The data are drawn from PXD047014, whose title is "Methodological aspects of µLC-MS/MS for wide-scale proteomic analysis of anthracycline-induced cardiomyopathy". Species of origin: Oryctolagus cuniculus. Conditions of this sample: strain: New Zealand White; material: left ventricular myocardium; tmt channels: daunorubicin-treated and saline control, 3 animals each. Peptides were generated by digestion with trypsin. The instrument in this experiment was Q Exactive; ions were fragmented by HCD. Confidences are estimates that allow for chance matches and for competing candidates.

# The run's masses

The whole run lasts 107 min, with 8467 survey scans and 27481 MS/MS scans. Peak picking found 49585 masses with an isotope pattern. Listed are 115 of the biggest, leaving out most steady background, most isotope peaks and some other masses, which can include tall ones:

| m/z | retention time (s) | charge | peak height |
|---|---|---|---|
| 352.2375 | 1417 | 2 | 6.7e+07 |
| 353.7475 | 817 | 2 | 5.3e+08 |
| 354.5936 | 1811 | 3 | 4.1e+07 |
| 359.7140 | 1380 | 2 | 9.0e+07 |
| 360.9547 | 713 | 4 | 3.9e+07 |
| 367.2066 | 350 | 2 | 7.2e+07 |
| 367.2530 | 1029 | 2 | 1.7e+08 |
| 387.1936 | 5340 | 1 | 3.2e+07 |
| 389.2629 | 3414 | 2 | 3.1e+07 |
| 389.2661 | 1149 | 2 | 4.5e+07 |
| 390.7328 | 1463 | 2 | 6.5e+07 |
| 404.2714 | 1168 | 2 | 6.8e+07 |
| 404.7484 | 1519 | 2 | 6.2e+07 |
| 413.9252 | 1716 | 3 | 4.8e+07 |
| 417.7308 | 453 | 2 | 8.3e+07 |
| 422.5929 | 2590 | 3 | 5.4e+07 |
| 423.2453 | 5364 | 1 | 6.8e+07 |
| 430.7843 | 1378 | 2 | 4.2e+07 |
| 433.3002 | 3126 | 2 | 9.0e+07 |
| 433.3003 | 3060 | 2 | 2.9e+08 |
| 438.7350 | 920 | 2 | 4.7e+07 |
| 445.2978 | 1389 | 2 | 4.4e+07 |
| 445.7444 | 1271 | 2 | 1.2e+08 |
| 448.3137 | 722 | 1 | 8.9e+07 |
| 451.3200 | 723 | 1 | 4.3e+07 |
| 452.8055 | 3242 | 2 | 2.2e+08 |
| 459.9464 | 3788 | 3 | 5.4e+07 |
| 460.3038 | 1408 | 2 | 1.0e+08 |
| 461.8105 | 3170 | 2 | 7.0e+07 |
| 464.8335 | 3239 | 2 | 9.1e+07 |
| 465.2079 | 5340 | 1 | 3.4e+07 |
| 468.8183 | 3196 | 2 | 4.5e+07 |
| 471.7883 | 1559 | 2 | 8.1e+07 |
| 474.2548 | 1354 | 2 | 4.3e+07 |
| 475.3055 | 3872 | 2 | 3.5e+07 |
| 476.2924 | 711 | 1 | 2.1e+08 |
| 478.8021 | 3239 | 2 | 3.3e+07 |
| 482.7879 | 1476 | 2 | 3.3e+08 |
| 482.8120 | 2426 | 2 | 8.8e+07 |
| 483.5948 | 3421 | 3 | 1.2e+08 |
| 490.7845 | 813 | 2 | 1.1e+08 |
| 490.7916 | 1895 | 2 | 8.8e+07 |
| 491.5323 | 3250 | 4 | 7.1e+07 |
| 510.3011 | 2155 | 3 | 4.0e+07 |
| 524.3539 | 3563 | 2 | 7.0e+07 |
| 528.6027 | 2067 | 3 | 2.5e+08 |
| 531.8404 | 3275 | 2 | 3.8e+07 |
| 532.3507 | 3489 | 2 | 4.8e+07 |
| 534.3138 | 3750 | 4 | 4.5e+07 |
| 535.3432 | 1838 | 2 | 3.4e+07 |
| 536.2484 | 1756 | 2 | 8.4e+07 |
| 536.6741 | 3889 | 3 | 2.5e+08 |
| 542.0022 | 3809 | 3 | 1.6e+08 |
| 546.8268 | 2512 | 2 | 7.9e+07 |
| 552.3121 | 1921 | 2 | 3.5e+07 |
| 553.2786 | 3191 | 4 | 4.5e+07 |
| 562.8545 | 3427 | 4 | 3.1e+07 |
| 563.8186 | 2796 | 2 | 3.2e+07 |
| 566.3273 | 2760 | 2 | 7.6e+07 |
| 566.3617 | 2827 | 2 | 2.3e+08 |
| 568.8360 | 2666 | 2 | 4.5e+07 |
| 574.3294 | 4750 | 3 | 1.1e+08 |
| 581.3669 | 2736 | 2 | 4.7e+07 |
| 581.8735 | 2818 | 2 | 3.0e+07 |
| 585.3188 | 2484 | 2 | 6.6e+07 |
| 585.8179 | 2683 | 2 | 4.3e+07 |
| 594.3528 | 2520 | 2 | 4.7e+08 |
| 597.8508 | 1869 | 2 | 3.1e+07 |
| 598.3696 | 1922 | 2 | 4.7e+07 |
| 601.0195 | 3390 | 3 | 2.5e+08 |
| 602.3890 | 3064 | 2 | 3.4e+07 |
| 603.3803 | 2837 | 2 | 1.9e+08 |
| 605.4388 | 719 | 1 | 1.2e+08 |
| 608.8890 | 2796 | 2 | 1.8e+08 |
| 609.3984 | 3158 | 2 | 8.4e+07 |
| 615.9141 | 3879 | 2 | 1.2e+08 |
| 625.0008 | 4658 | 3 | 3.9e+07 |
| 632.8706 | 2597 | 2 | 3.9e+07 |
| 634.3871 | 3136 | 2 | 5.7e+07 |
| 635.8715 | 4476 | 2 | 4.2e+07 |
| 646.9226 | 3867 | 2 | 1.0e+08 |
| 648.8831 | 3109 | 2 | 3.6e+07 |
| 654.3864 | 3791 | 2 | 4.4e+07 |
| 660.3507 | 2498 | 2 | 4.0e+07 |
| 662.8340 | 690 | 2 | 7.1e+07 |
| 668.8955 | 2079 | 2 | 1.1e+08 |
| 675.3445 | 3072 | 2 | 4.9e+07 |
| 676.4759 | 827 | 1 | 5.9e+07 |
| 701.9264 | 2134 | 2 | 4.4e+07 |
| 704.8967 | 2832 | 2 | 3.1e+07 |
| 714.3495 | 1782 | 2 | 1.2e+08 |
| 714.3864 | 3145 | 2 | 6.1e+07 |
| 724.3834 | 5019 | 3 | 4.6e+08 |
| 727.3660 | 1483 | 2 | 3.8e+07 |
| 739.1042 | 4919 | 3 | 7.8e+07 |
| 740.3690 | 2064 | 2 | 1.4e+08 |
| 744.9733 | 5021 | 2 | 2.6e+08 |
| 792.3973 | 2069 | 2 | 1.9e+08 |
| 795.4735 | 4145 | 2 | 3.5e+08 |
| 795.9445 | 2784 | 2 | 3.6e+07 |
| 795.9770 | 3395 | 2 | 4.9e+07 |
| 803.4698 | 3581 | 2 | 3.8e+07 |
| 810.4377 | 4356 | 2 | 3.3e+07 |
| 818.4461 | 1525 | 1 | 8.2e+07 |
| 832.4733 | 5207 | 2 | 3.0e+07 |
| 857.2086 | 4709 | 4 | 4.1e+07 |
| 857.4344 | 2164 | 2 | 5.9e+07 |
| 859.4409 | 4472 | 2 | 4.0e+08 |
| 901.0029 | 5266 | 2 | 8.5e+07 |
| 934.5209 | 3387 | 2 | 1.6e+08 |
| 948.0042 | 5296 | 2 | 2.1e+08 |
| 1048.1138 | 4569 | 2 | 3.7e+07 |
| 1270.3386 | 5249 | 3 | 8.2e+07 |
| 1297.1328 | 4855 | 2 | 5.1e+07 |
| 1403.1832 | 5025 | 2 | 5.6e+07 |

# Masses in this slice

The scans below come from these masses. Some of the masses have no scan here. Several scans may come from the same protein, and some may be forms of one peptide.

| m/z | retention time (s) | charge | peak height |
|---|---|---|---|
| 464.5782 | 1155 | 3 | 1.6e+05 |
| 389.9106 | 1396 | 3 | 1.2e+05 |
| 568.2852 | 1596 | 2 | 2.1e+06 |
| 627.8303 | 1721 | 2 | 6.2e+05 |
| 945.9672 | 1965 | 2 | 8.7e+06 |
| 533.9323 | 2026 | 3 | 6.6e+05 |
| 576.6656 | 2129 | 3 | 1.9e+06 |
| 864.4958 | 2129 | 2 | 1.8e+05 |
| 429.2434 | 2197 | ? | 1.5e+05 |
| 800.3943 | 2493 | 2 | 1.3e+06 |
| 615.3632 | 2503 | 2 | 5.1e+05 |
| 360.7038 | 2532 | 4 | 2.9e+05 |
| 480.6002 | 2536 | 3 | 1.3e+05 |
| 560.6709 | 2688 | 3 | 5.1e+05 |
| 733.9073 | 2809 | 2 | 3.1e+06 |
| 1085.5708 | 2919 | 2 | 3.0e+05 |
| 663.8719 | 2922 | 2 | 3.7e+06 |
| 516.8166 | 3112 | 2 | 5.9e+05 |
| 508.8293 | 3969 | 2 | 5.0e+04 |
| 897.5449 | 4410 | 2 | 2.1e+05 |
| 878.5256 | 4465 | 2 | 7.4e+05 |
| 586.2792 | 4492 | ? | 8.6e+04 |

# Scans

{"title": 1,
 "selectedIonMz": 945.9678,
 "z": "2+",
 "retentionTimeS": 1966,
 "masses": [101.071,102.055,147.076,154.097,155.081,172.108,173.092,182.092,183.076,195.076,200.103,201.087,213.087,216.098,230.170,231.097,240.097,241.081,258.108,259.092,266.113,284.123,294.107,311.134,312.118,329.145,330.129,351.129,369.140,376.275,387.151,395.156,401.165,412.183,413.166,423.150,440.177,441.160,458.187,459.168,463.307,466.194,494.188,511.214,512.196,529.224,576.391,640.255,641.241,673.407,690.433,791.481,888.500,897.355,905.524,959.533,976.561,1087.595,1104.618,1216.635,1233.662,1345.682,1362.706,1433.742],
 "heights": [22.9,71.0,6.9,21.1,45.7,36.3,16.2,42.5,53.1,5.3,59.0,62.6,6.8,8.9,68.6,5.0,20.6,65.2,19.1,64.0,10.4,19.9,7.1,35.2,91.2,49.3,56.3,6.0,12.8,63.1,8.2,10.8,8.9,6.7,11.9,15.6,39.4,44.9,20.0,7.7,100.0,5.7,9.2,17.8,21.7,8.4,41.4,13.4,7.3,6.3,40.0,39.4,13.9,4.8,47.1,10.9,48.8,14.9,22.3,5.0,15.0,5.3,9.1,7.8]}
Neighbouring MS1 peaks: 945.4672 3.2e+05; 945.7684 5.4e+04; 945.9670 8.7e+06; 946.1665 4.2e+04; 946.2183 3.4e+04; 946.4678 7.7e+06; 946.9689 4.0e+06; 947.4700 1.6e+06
ID: QAEEAEEQANTNLSK[+229.1629] (confidence 0.99)
Protein: Myosin-7 (MYH7, G1TW48)
Ion assignments: 101.071 = a1, 102.055 = E immonium, 172.108 = a2, 173.092 = internal-AE-CO, 182.092 = b2-H2O, 183.076 = b2-NH3, 200.103 = b2, 201.087 = internal-AE, 216.098 = internal-NT, 230.170 = cleaved tag, 231.097 = internal-EE-CO, 240.097 = internal-EQ-H2O, 241.081 = internal-EE-H2O, 258.108 = internal-EQ, 259.092 = internal-EE, 311.134 = b3-H2O, 312.118 = b3-NH3, 329.145 = b3, 330.129 = internal-AEE, 369.140 = internal-EEQ-H2O, 376.275 = y1, 387.151 = internal-EEQ, 401.165 = internal-AEEA, 440.177 = b4-H2O, 441.160 = b4-NH3, 458.187 = b4, 463.307 = y2, 511.214 = b5-H2O, 512.196 = b5-NH3, 529.224 = b5, 576.391 = y3, 640.255 = b6-H2O, 641.241 = b6-NH3, 673.407 = y4-NH3, 690.433 = y4, 791.481 = y5, 888.500 = y6-NH3, 897.355 = b8-H2O, 905.524 = y6, 959.533 = y7-NH3, 976.561 = y7, 1087.595 = y8-NH3, 1104.618 = y8, 1216.635 = y9-NH3, 1233.662 = y9, 1345.682 = y10-NH3, 1362.706 = y10, 1433.742 = y11

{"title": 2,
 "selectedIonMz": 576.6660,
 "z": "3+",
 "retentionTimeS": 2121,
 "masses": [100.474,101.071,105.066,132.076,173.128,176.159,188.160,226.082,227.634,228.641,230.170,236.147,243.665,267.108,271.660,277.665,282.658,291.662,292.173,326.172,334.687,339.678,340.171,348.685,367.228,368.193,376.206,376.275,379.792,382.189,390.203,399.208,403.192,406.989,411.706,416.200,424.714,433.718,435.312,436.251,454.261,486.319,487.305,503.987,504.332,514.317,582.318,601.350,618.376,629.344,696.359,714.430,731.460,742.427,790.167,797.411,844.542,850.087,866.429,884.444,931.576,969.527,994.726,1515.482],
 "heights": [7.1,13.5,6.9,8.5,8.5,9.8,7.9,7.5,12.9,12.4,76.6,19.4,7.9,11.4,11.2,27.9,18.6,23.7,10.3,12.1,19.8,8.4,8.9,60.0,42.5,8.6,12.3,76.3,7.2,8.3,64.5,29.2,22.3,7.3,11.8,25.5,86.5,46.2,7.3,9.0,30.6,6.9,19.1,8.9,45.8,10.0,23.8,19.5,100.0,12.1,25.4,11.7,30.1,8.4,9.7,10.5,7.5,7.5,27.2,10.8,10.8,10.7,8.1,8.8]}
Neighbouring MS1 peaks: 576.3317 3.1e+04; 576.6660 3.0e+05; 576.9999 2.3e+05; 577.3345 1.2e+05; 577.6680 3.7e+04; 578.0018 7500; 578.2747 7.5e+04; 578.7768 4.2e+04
ID: [+229.1629]-HSQNTSLINQK[+229.1629] (confidence 0.99)
Protein: Myosin-7 (MYH7, G1TW48)
Ion assignments: 101.071 = Q immonium, 227.634 = b2++, 230.170 = cleaved tag, 282.658 = b3-H2O++, 291.662 = b3++, 339.678 = b4-H2O++, 340.171 = b4-NH3++, 348.685 = b4++, 367.228 = b1, 376.275 = y1, 390.203 = b5-H2O++, 399.208 = b5++, 433.718 = b6-H2O++, 436.251 = b2-H2O, 454.261 = b2, 486.319 = y2-H2O, 487.305 = y2-NH3, 504.332 = y2, 582.318 = b3, 601.350 = y3-NH3, 618.376 = y3, 696.359 = b4, 714.430 = y4-NH3, 731.460 = y4, 797.411 = b5, 844.542 = y5, 866.429 = b6-H2O, 884.444 = b6, 931.576 = y6

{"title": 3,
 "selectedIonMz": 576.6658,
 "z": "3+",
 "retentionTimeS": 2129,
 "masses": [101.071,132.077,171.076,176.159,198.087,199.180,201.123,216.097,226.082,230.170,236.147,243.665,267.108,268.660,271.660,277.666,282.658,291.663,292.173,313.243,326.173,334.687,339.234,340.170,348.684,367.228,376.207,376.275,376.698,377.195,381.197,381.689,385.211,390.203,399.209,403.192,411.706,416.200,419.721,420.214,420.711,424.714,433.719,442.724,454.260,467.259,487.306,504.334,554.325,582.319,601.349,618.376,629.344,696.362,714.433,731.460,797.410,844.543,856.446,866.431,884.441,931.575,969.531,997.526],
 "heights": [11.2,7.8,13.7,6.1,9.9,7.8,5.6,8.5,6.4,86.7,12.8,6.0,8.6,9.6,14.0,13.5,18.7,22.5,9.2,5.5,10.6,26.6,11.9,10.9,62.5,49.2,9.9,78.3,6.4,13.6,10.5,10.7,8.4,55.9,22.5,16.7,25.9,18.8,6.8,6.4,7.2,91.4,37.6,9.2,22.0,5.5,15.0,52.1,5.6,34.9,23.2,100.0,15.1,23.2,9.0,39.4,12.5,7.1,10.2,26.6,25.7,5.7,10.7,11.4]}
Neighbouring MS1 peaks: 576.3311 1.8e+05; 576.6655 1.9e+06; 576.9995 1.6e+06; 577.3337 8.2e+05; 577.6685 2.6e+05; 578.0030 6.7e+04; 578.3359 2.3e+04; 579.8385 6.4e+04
The same precursor as scan 2 and at about the same time. Recurring here: scan 2's b5++, b6, y1, y2, y3, y4, y5 and y6.
ID: [+229.1629]-HSQNTSLINQK[+229.1629] (confidence 0.99)
Protein: Myosin-7 (MYH7, G1TW48)
Ion assignments: 101.071 = Q immonium, 198.087 = internal-SQ-H2O, 201.123 = internal-SL, 216.097 = internal-SQ, 230.170 = cleaved tag, 282.658 = b3-H2O++, 291.663 = b3++, 339.234 = a1, 340.170 = b4-NH3++, 348.684 = b4++, 367.228 = b1, 376.275 = y1, 390.203 = b5-H2O++, 399.209 = b5++, 433.719 = b6-H2O++, 442.724 = b6++, 454.260 = b2, 487.306 = y2-NH3, 504.334 = y2, 554.325 = a3, 582.319 = b3, 601.349 = y3-NH3, 618.376 = y3, 696.362 = b4, 714.433 = y4-NH3, 731.460 = y4, 797.410 = b5, 844.543 = y5, 856.446 = a6, 866.431 = b6-H2O, 884.441 = b6, 931.575 = y6, 969.531 = a7, 997.526 = b7

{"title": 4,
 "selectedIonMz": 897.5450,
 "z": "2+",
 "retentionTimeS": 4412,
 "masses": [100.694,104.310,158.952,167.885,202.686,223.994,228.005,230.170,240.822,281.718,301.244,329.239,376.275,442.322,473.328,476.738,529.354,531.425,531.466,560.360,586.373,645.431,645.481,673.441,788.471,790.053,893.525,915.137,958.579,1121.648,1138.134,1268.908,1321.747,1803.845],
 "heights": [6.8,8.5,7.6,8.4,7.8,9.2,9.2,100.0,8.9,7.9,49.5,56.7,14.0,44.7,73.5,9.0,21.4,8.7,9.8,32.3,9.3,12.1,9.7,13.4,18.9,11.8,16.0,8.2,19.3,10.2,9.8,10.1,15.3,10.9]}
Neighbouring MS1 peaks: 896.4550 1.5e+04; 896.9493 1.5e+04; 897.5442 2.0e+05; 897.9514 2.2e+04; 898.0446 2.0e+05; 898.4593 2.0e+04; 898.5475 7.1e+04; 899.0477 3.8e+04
ID: [+229.1629]-VISGTTLGYLSPK[+229.1629] (confidence 0.99)
Protein: Double-stranded RNA-binding protein Staufen homolog 2 (STAU2, A0A5F9DFX2)
Ion assignments: 230.170 = cleaved tag, 301.244 = a1, 329.239 = b1, 376.275 = y1, 442.322 = b2, 473.328 = y2, 529.354 = b3, 560.360 = y3, 586.373 = b4, 673.441 = y4, 788.471 = b6, 893.525 = y6, 958.579 = b8, 1121.648 = b9, 1321.747 = b11

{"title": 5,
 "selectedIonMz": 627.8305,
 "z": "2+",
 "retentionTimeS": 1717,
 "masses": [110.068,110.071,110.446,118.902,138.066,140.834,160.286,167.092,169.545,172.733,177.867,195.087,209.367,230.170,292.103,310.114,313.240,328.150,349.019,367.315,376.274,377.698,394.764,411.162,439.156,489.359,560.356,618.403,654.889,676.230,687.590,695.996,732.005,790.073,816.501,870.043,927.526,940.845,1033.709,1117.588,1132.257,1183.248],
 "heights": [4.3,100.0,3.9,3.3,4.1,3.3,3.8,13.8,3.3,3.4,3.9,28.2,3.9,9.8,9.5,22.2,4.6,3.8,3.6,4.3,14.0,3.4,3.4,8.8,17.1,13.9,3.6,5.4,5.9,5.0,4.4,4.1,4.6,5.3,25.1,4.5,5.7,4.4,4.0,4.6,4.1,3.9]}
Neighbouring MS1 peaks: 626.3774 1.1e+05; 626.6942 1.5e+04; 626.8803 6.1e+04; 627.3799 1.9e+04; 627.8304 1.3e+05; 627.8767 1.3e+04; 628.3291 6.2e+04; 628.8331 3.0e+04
ID: HGDEPTELK[+229.1629] (confidence 0.99)
Protein: Myomesin-3 (MYOM3, G1SRL1)
Ion assignments: 110.071 = H immonium, 167.092 = a2, 195.087 = b2, 230.170 = cleaved tag, 292.103 = b3-H2O, 310.114 = b3, 328.150 = internal-EPT, 376.274 = y1, 411.162 = a4, 439.156 = b4, 489.359 = y2, 618.403 = y3, 816.501 = y5, 927.526 = y6-H2O, 1117.588 = y8

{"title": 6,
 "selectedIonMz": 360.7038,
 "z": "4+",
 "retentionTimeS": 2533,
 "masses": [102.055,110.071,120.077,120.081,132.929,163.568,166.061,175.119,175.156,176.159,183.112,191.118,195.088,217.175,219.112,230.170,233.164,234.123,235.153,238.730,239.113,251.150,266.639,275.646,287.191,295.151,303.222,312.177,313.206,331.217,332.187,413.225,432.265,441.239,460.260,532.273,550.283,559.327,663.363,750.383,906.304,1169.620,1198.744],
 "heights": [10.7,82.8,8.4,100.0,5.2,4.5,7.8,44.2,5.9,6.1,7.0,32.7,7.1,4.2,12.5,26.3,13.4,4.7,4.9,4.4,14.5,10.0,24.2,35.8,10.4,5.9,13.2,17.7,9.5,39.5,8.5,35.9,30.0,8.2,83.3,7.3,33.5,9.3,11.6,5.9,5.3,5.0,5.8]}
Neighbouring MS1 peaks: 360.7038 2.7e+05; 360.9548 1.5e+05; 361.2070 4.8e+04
ID: [+229.1629]-TEVAFLHTHR (confidence 0.99)
Protein: Myomesin-3 (MYOM3, G1SRL1)
Ion assignments: 102.055 = E immonium, 110.071 = H immonium, 120.081 = F immonium, 175.119 = y1, 191.118 = internal-AF-CO, 219.112 = internal-AF, 230.170 = cleaved tag, 239.113 = internal-HT, 251.150 = internal-LH, 266.639 = y4-H2O++, 275.646 = y4++, 295.151 = y2-NH3, 303.222 = a1, 312.177 = y2, 331.217 = b1, 332.187 = y5++, 413.225 = y3, 432.265 = a2, 441.239 = y7++, 460.260 = b2, 532.273 = y4-H2O, 550.283 = y4, 559.327 = b3, 663.363 = y5

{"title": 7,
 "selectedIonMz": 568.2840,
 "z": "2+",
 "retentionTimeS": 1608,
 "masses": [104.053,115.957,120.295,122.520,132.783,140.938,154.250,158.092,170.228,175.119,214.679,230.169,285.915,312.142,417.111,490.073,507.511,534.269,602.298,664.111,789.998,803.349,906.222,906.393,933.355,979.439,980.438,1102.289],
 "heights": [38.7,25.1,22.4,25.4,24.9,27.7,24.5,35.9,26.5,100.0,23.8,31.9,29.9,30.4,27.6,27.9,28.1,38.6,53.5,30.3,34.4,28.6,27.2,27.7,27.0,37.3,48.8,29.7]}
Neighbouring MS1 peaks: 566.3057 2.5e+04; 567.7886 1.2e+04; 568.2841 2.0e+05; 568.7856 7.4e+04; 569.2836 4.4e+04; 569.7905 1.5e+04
ID: no peptide assigned

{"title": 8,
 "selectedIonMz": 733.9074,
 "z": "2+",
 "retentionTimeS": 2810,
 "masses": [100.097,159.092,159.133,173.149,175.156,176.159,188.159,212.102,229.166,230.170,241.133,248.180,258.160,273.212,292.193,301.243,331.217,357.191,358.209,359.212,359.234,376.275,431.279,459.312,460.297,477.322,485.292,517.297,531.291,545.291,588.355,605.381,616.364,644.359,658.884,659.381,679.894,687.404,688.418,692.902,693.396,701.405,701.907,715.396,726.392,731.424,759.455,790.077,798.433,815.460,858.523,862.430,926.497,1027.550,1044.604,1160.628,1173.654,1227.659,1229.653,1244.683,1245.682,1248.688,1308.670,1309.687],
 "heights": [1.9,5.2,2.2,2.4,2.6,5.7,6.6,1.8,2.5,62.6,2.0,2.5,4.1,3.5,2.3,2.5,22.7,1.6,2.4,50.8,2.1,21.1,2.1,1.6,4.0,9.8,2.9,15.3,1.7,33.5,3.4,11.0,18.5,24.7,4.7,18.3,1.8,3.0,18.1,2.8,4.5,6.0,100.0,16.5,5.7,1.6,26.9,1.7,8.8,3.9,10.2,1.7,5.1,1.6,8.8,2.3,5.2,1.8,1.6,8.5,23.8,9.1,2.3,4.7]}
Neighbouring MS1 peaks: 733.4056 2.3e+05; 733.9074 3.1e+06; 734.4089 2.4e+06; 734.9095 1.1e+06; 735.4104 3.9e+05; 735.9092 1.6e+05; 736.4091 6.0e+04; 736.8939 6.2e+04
ID: [+229.1629]-EWVAM[+15.9949]QTK[+229.1629] (confidence 0.99)
Protein: Cytochrome c oxidase subunit 4 isoform 1, mitochondrial (COX4I1, Q9TTT8)
Ion assignments: 159.092 = W immonium, 230.170 = cleaved tag, 331.217 = a1, 357.191 = internal-WVA, 359.212 = b1, 376.275 = y1, 459.312 = y2-H2O, 460.297 = y2-NH3, 477.322 = y2, 517.297 = a2, 545.291 = b2, 588.355 = y3-NH3, 605.381 = y3, 616.364 = a3, 644.359 = b3, 687.404 = a4, 688.418 = y4-CH4SO, 701.907 = prec-CH4SO++, 715.396 = b4, 759.455 = y5-CH4SO, 798.433 = b5-CH4SO, 858.523 = y6-CH4SO, 862.430 = b5, 926.497 = b6-CH4SO, 1044.604 = y7-CH4SO

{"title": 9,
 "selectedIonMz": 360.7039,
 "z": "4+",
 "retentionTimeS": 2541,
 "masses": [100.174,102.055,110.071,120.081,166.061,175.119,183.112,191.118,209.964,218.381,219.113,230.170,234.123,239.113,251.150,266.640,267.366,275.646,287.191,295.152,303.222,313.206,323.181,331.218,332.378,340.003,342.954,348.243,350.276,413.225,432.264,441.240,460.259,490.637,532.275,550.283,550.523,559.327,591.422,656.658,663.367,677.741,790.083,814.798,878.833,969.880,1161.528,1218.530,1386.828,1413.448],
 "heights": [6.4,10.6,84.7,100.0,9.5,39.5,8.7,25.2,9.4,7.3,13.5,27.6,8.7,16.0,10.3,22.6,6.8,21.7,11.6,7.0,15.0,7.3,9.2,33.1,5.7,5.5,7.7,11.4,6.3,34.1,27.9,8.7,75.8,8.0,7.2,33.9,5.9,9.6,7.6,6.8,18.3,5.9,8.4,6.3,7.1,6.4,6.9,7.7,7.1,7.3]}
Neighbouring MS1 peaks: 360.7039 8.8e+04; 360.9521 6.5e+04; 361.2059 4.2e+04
The same precursor as scan 6 and at about the same time. Recurring here: that scan's b2, b3, y1, y3, y4, y4++, y5 and y7++.
ID: [+229.1629]-TEVAFLHTHR (confidence 0.99)
Protein: Myomesin-3 (MYOM3, G1SRL1)
Ion assignments: 102.055 = E immonium, 110.071 = H immonium, 120.081 = F immonium, 175.119 = y1, 191.118 = internal-AF-CO, 219.113 = internal-AF, 230.170 = cleaved tag, 239.113 = internal-HT, 251.150 = internal-LH, 266.640 = y4-H2O++, 275.646 = y4++, 295.152 = y2-NH3, 303.222 = a1, 323.181 = y5-H2O++, 331.218 = b1, 413.225 = y3, 432.264 = a2, 441.240 = y7++, 460.259 = b2, 532.275 = y4-H2O, 550.283 = y4, 559.327 = b3, 663.367 = y5

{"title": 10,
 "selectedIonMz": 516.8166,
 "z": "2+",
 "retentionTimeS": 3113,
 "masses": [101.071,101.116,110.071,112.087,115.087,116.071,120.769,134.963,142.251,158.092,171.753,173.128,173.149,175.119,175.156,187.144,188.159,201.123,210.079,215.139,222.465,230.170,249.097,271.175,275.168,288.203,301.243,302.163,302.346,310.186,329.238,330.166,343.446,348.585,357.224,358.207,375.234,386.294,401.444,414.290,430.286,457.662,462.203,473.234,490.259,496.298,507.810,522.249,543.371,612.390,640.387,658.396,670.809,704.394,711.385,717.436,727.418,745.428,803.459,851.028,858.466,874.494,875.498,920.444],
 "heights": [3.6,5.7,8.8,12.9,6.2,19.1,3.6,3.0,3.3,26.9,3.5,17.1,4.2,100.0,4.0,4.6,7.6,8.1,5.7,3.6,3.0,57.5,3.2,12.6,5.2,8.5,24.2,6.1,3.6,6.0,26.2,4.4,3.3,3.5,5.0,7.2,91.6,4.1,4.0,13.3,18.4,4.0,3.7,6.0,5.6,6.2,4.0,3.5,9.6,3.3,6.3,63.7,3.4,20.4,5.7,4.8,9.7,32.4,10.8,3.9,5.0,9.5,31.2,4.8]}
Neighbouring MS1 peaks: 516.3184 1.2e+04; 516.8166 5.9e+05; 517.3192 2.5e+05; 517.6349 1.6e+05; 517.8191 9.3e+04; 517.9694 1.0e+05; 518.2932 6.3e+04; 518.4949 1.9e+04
ID: [+229.1629]-VTLDSLR (confidence 0.99)
Protein: Integrin alpha-1 (ITGA1, G1T169)
Ion assignments: 112.087 = R-NH3 immonium, 158.092 = y1-NH3, 173.128 = internal-SL-CO, 175.119 = y1, 187.144 = internal-TL-CO, 201.123 = internal-SL, 215.139 = internal-TL, 230.170 = cleaved tag, 271.175 = y2-NH3, 288.203 = y2, 301.243 = a1, 329.238 = b1, 330.166 = internal-TLD, 357.224 = y3-H2O, 358.207 = y3-NH3, 375.234 = y3, 430.286 = b2, 473.234 = y4-NH3, 490.259 = y4, 507.810 = prec-H2O++, 543.371 = b3, 640.387 = b4-H2O, 658.396 = b4, 704.394 = y6, 717.436 = a5, 727.418 = b5-H2O, 745.428 = b5

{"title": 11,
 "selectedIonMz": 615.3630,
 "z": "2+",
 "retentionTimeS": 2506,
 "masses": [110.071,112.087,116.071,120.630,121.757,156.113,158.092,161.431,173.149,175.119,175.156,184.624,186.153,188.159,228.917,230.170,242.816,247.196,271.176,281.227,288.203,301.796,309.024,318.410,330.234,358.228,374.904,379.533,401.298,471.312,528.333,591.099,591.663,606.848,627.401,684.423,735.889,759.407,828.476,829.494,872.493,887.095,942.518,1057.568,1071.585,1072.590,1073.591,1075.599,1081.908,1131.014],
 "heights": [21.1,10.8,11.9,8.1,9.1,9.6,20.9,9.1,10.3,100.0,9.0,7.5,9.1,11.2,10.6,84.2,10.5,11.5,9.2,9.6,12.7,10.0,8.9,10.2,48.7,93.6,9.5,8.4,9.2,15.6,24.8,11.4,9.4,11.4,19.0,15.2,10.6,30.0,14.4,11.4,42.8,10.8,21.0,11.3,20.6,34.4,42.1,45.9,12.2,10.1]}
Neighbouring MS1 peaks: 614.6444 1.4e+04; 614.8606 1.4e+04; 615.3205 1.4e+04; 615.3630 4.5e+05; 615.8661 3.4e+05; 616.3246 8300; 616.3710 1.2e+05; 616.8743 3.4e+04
ID: [+229.1629]-QLGVGSGNLR (confidence 0.99)
Protein: PrdX deacylase domain-containing protein 1 (LOC100358851, G1T1R0)
Ion assignments: 112.087 = R-NH3 immonium, 158.092 = y1-NH3, 175.119 = y1, 230.170 = cleaved tag, 271.176 = y2-NH3, 288.203 = y2, 330.234 = a1, 358.228 = b1, 471.312 = b2, 528.333 = b3, 606.848 = prec-NH3++, 627.401 = b4, 684.423 = b5, 759.407 = y8, 828.476 = b7, 872.493 = y9, 942.518 = b8

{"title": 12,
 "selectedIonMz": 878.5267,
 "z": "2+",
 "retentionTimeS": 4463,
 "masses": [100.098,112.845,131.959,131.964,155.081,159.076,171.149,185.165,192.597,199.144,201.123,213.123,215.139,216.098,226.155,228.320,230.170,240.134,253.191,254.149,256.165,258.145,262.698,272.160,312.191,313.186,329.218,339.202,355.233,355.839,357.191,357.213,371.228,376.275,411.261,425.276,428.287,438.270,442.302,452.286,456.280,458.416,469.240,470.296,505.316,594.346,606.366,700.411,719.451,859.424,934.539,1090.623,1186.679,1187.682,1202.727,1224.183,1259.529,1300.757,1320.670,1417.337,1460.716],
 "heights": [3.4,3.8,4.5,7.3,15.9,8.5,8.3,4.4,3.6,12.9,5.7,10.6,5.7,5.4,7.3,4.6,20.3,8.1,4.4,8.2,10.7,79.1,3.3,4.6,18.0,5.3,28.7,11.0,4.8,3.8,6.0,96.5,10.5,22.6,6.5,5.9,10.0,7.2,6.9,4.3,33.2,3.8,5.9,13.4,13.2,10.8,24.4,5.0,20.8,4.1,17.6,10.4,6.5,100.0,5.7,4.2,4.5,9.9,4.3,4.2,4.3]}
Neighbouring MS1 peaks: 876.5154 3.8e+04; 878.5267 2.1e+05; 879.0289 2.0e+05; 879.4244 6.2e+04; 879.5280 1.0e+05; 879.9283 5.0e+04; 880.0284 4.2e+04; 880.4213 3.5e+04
ID: TGVVVIPGVSQLTEK[+229.1629] (confidence 0.99)
Protein: medium-chain acyl-CoA ligase (ACSM5, G1SPY9)
Ion assignments: 155.081 = internal-PG, 159.076 = b2, 171.149 = internal-VV-CO, 199.144 = internal-VV, 215.139 = internal-LT, 216.098 = internal-SQ, 230.170 = cleaved tag, 240.134 = b3-H2O, 254.149 = internal-PGV, 256.165 = internal-GVV, 258.145 = b3, 329.218 = a4, 339.202 = b4-H2O, 355.233 = internal-GVVV, 357.213 = b4, 376.275 = y1, 428.287 = a5, 438.270 = b5-H2O, 456.280 = b5, 469.240 = internal-PGVSQ, 505.316 = y2, 594.346 = y9++, 606.366 = y3, 719.451 = y4, 934.539 = y6, 1090.623 = y8, 1187.682 = y9, 1300.757 = y10

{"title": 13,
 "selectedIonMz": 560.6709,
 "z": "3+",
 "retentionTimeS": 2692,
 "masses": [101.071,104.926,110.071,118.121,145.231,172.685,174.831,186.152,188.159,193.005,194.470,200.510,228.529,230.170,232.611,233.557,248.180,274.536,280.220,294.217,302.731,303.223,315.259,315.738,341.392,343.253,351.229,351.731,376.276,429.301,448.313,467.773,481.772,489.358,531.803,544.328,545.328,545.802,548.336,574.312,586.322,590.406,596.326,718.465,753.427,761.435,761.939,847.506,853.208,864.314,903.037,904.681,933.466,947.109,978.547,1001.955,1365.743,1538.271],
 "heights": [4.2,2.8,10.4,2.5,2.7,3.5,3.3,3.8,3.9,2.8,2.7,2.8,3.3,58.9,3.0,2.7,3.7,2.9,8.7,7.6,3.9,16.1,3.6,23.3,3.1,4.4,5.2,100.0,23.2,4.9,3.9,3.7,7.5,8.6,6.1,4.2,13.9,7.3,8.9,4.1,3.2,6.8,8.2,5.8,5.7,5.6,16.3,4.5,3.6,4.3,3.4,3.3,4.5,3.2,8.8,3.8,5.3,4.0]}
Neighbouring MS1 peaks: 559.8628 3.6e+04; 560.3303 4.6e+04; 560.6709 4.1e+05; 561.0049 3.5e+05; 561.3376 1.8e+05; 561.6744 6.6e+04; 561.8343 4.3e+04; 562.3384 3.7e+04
ID: [+229.1629]-K[+229.1629]N[+0.9840]MEQTIK[+229.1629] (confidence 0.99)
Protein: Myosin-7 (MYH7, G1TW48)
Ion assignments: 101.071 = Q immonium, 230.170 = cleaved tag, 294.217 = b1++, 351.731 = b2++, 376.276 = y1, 481.772 = b4++, 489.358 = y2, 545.802 = b5++, 590.406 = y3, 596.326 = b6++, 718.465 = y4, 847.506 = y5, 978.547 = y6

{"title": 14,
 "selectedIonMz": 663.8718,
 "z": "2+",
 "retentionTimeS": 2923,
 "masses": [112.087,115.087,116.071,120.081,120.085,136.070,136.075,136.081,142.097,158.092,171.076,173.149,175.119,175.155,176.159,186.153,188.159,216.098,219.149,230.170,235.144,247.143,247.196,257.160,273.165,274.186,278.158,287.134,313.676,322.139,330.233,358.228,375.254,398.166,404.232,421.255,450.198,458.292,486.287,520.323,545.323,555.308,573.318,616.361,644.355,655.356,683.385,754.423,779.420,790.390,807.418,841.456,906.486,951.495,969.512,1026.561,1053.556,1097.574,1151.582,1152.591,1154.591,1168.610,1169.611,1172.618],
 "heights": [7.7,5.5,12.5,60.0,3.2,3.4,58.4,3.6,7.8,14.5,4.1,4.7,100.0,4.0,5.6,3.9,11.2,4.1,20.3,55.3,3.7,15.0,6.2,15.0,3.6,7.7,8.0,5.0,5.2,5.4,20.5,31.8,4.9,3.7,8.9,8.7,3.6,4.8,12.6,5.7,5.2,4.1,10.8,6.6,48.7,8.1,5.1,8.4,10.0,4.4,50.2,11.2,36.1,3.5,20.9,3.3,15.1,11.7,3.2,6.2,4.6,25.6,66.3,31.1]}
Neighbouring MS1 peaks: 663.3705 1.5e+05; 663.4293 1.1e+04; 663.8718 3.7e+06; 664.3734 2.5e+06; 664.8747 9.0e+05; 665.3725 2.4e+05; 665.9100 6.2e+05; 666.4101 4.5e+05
ID: [+229.1629]-QQSAYVFVR (confidence 0.99)
Protein: Myomesin-3 (MYOM3, G1SRL1)
Ion assignments: 112.087 = R-NH3 immonium, 120.081 = F immonium, 136.075 = Y immonium, 158.092 = y1-NH3, 175.119 = y1, 216.098 = internal-QS, 219.149 = internal-VF-CO, 230.170 = cleaved tag, 247.143 = internal-VF, 257.160 = y2-NH3, 274.186 = y2, 287.134 = internal-QSA, 322.139 = internal-SAY, 330.233 = a1, 358.228 = b1, 404.232 = y3-NH3, 421.255 = y3, 450.198 = internal-QSAY, 458.292 = a2, 486.287 = b2, 520.323 = y4, 545.323 = a3, 555.308 = b3-H2O, 573.318 = b3, 616.361 = a4, 644.355 = b4, 655.356 = prec-NH3++, 683.385 = y5, 754.423 = y6, 779.420 = a5, 790.390 = b5-NH3, 807.418 = b5, 841.456 = y7, 906.486 = b6, 951.495 = y8-H2O, 969.512 = y8, 1053.556 = b7

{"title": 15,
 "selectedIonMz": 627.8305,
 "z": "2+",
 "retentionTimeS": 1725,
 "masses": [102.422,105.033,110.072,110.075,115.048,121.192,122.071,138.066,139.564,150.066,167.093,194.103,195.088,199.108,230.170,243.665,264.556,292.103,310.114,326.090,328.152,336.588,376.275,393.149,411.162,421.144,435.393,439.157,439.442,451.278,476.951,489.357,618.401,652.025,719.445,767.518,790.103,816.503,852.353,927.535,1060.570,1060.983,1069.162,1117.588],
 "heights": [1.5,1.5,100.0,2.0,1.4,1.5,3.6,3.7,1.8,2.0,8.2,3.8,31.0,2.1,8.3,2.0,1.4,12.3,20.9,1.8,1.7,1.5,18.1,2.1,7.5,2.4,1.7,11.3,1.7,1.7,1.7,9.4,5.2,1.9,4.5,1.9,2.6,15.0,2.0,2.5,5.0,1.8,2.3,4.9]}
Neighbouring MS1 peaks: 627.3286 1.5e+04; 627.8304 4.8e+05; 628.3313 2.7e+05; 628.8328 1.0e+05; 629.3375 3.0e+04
Same precursor as scan 5 and at about the same time. The peaks in common include that scan's b2, b3, b4, y1, y2, y3, y5 and y8.
ID: HGDEPTELK[+229.1629] (confidence 0.99)
Protein: Myomesin-3 (MYOM3, G1SRL1)
Ion assignments: 110.072 = H immonium, 167.093 = a2, 195.088 = b2, 199.108 = internal-PT, 230.170 = cleaved tag, 292.103 = b3-H2O, 310.114 = b3, 328.152 = internal-EPT, 376.275 = y1, 411.162 = a4, 421.144 = b4-H2O, 439.157 = b4, 489.357 = y2, 618.401 = y3, 719.445 = y4, 816.503 = y5, 927.535 = y6-H2O, 1060.570 = y7, 1117.588 = y8

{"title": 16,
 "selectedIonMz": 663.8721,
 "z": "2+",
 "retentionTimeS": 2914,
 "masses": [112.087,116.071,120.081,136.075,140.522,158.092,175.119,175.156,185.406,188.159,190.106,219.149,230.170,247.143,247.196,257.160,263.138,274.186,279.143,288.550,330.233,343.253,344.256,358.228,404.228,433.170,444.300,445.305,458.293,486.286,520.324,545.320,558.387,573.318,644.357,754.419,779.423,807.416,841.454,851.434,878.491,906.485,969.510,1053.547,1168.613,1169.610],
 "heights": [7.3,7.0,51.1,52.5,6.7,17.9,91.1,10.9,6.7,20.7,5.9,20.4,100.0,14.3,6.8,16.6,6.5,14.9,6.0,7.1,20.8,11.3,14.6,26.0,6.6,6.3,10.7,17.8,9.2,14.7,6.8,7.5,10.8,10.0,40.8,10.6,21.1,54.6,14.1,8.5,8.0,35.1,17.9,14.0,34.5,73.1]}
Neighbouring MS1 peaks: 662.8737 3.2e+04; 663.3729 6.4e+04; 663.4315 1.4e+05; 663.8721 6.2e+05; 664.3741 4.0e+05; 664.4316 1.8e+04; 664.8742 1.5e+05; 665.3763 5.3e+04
The same precursor as scan 14 and at about the same time. Recurring here: scan 14's b6, b7, y1, y2, y4, y6, y7 and y8.
ID: [+229.1629]-QQSAYVFVR (confidence 0.99)
Protein: Myomesin-3 (MYOM3, G1SRL1)
Ion assignments: 112.087 = R-NH3 immonium, 120.081 = F immonium, 136.075 = Y immonium, 158.092 = y1-NH3, 175.119 = y1, 219.149 = internal-VF-CO, 230.170 = cleaved tag, 247.143 = internal-VF, 257.160 = y2-NH3, 263.138 = internal-YV, 274.186 = y2, 330.233 = a1, 358.228 = b1, 404.228 = y3-NH3, 458.293 = a2, 486.286 = b2, 520.324 = y4, 545.320 = a3, 573.318 = b3, 644.357 = b4, 754.419 = y6, 779.423 = a5, 807.416 = b5, 841.454 = y7, 878.491 = a6, 906.485 = b6, 969.510 = y8, 1053.547 = b7

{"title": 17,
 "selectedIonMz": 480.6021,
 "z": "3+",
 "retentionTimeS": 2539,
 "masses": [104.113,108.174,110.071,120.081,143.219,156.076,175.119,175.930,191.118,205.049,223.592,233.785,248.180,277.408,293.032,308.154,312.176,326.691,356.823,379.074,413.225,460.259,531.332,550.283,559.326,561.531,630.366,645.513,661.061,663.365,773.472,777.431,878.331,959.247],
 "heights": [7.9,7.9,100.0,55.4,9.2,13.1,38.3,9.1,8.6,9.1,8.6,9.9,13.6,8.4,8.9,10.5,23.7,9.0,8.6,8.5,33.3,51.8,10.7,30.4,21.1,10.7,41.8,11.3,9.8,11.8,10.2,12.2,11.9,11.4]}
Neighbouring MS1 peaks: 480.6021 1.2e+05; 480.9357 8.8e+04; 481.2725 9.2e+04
Same neutral mass as scan 6, at another charge and at about the same time. The peaks in common include that scan's b2, b3, y1, y2, y3, y4 and y5.
ID: [+229.1629]-TEVAFLHTHR (confidence 0.99)
Protein: Myomesin-3 (MYOM3, G1SRL1)
Ion assignments: 110.071 = H immonium, 120.081 = F immonium, 175.119 = y1, 312.176 = y2, 413.225 = y3, 460.259 = b2, 531.332 = a3, 550.283 = y4, 559.326 = b3, 630.366 = b4, 663.365 = y5, 777.431 = b5

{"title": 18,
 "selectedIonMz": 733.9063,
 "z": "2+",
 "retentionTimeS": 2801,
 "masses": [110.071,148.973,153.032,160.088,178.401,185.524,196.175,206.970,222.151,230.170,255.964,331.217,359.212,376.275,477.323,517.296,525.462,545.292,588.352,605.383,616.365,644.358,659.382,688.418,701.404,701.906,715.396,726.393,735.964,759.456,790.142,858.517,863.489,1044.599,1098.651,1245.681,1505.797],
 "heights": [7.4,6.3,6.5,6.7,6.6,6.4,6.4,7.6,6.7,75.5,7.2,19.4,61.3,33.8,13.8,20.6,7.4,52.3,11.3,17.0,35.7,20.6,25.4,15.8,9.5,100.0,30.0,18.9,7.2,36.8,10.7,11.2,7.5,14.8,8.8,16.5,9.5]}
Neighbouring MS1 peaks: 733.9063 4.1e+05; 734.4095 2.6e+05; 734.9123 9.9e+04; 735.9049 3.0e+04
Same precursor as scan 8 and at about the same time. Shared peaks include that scan's b1, b2, b3, b4, y1, y2 and y3.
ID: [+229.1629]-EWVAM[+15.9949]QTK[+229.1629] (confidence 0.99)
Protein: Cytochrome c oxidase subunit 4 isoform 1, mitochondrial (COX4I1, Q9TTT8)
Ion assignments: 230.170 = cleaved tag, 331.217 = a1, 359.212 = b1, 376.275 = y1, 477.323 = y2, 517.296 = a2, 545.292 = b2, 588.352 = y3-NH3, 605.383 = y3, 616.365 = a3, 644.358 = b3, 688.418 = y4-CH4SO, 701.906 = prec-CH4SO++, 715.396 = b4, 759.456 = y5-CH4SO, 1044.599 = y7-CH4SO

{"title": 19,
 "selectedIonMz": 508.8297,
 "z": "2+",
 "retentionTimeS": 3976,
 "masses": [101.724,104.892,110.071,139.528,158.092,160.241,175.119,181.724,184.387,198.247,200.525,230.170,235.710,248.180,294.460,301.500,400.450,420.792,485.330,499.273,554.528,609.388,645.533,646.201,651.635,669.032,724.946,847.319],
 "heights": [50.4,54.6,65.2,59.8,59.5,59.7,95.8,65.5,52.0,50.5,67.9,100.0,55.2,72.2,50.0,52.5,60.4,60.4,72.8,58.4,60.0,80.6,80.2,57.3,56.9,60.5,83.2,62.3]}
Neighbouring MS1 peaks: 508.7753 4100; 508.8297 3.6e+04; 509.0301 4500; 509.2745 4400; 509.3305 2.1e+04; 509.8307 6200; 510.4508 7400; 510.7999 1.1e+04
ID: no reliable match

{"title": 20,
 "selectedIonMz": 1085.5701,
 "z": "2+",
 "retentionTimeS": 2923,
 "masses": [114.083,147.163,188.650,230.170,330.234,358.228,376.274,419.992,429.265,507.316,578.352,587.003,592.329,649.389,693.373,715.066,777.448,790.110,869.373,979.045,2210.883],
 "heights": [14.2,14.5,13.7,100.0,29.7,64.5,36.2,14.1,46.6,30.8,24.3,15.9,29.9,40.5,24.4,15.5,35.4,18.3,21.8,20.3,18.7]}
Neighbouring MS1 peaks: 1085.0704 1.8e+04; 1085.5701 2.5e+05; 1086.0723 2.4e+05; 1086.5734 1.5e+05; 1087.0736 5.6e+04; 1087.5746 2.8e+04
ID: [+229.1629]-QAYTGNNSSQIQAAMK[+229.1629] (confidence 0.99)
Protein: Mitochondrial import receptor subunit TOM70 (TOMM70, G1SF32)
Ion assignments: 230.170 = cleaved tag, 330.234 = a1, 358.228 = b1, 376.274 = y1, 429.265 = b2, 507.316 = y2, 578.352 = y3, 592.329 = b3, 649.389 = y4, 693.373 = b4, 777.448 = y5

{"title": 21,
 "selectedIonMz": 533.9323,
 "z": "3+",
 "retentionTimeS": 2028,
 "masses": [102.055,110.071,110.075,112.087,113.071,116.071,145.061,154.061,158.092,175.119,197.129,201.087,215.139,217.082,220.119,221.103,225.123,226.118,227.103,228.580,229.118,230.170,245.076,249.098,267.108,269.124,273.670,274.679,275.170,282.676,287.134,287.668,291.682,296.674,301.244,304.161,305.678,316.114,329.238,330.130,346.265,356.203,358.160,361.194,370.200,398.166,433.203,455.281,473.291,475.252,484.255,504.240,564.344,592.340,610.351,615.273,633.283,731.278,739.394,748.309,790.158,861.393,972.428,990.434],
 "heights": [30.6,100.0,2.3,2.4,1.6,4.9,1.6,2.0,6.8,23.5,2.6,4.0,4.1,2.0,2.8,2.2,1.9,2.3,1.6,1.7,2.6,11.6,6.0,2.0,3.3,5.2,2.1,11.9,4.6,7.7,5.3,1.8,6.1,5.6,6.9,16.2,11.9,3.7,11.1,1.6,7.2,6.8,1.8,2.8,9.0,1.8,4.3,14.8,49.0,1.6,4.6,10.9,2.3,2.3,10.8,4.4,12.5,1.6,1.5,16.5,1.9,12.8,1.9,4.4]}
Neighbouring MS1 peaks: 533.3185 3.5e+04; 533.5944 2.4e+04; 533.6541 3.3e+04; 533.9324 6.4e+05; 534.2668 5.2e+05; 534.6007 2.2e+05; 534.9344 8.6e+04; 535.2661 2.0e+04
ID: no confident match

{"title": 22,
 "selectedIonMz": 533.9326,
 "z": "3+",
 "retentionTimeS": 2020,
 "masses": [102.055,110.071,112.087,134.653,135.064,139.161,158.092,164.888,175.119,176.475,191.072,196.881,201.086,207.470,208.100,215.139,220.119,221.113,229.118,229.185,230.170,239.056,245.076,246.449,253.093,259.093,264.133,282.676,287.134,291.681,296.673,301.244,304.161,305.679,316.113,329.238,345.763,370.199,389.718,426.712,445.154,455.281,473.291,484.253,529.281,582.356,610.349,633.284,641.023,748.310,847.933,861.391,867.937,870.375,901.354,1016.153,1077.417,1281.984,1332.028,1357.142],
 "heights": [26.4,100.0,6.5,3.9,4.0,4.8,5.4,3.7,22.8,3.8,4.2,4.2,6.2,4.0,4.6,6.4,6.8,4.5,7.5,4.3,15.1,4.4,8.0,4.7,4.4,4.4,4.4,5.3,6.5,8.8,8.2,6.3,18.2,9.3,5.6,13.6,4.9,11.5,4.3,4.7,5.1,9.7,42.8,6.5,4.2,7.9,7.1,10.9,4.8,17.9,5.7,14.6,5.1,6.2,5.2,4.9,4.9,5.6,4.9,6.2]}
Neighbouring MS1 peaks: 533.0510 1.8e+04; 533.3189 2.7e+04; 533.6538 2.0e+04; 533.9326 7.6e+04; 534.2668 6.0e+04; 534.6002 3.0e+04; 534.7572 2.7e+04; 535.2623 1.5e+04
ID: no peptide assigned

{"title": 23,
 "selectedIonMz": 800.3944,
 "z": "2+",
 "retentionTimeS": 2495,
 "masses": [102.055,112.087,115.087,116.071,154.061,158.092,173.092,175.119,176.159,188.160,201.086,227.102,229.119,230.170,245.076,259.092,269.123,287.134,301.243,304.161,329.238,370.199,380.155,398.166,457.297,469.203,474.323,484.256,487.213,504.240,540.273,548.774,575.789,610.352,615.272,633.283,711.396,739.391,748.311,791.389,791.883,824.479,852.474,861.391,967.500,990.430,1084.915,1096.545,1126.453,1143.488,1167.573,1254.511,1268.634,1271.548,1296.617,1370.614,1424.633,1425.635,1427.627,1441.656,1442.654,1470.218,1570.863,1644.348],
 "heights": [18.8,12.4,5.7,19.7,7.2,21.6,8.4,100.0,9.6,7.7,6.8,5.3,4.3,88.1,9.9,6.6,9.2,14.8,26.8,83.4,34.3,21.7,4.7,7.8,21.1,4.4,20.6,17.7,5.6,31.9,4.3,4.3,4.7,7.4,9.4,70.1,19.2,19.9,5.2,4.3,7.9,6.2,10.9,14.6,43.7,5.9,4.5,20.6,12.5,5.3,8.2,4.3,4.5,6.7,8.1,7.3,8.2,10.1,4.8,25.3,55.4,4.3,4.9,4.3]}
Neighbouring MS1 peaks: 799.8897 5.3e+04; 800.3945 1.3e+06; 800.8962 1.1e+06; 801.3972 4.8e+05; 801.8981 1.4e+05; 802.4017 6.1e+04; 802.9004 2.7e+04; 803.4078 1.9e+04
ID: [+229.1629]-VQH[+15.9949]ELDEAEER (confidence 0.90)
Protein: Myosin-7 (MYH7, G1TW48)
Ion assignments: 102.055 = E immonium, 112.087 = R-NH3 immonium, 158.092 = y1-NH3, 173.092 = internal-EA-CO, 175.119 = y1, 201.086 = internal-EA, 229.119 = internal-LD, 230.170 = cleaved tag, 245.076 = internal-DE, 259.092 = internal-EE, 287.134 = y2-NH3, 301.243 = a1, 304.161 = y2, 329.238 = b1, 457.297 = b2, 484.256 = b6++, 487.213 = y4-NH3, 504.240 = y4, 548.774 = b7++, 610.352 = b3, 615.272 = y5-H2O, 633.283 = y5, 711.396 = a4, 739.391 = b4, 748.311 = y6, 791.389 = prec-H2O++, 791.883 = prec-NH3++, 824.479 = a5, 852.474 = b5, 861.391 = y7, 967.500 = b6, 990.430 = y8, 1096.545 = b7, 1126.453 = y9-NH3, 1143.488 = y9, 1167.573 = b8, 1254.511 = y10-NH3, 1268.634 = a9, 1271.548 = y10, 1296.617 = b9

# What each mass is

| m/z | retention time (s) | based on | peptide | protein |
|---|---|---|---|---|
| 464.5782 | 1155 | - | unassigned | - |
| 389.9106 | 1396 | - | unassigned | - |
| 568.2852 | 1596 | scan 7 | unassigned | - |
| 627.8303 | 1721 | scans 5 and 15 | HGDEPTELK[+229.1629] | MYOM3 |
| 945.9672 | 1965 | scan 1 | QAEEAEEQANTNLSK[+229.1629] | MYH7 |
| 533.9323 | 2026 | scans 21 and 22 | unassigned | - |
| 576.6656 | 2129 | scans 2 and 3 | [+229.1629]-HSQNTSLINQK[+229.1629] | MYH7 |
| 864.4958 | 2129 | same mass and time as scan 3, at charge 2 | [+229.1629]-HSQNTSLINQK[+229.1629] | MYH7 |
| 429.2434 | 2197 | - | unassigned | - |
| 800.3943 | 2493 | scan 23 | [+229.1629]-VQH[+15.9949]ELDEAEER | MYH7 |
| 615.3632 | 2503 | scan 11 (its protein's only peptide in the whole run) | [+229.1629]-QLGVGSGNLR | PrdX deacylase domain-containing protein 1 (G1T1R0) (rests on one peptide) |
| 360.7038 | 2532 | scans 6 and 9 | [+229.1629]-TEVAFLHTHR | MYOM3 |
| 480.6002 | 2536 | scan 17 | [+229.1629]-TEVAFLHTHR | MYOM3 |
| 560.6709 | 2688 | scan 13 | [+229.1629]-K[+229.1629]N[+0.9840]MEQTIK[+229.1629] | MYH7 |
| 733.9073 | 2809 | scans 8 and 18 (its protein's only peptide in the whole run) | [+229.1629]-EWVAM[+15.9949]QTK[+229.1629] | COX4I1 (rests on one peptide) |
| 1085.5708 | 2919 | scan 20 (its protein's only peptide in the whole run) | [+229.1629]-QAYTGNNSSQIQAAMK[+229.1629] | TOMM70 (rests on one peptide) |
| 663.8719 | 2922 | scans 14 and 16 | [+229.1629]-QQSAYVFVR | MYOM3 |
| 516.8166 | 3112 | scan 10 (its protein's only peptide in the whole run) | [+229.1629]-VTLDSLR | ITGA1 (rests on one peptide) |
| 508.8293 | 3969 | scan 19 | unassigned | - |
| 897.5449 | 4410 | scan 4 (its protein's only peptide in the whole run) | [+229.1629]-VISGTTLGYLSPK[+229.1629] | STAU2 (rests on one peptide) |
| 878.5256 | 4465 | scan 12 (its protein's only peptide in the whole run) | TGVVVIPGVSQLTEK[+229.1629] | ACSM5 (rests on one peptide) |
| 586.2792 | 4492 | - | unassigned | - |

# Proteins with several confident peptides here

- Scans 1, 2, 3, 13 and 23: 4 peptides of Myosin-7 (MYH7, G1TW48). These scans cover residues 1717-1727, 1784-1791, 1881-1895 and 1899-1909 of its 1935 residues.
- Scans 5, 6, 9, 14, 15, 16 and 17: 3 peptides of Myomesin-3 (MYOM3, G1SRL1). These scans cover residues 111-120, 356-364 and 1414-1422 of its 1424 residues.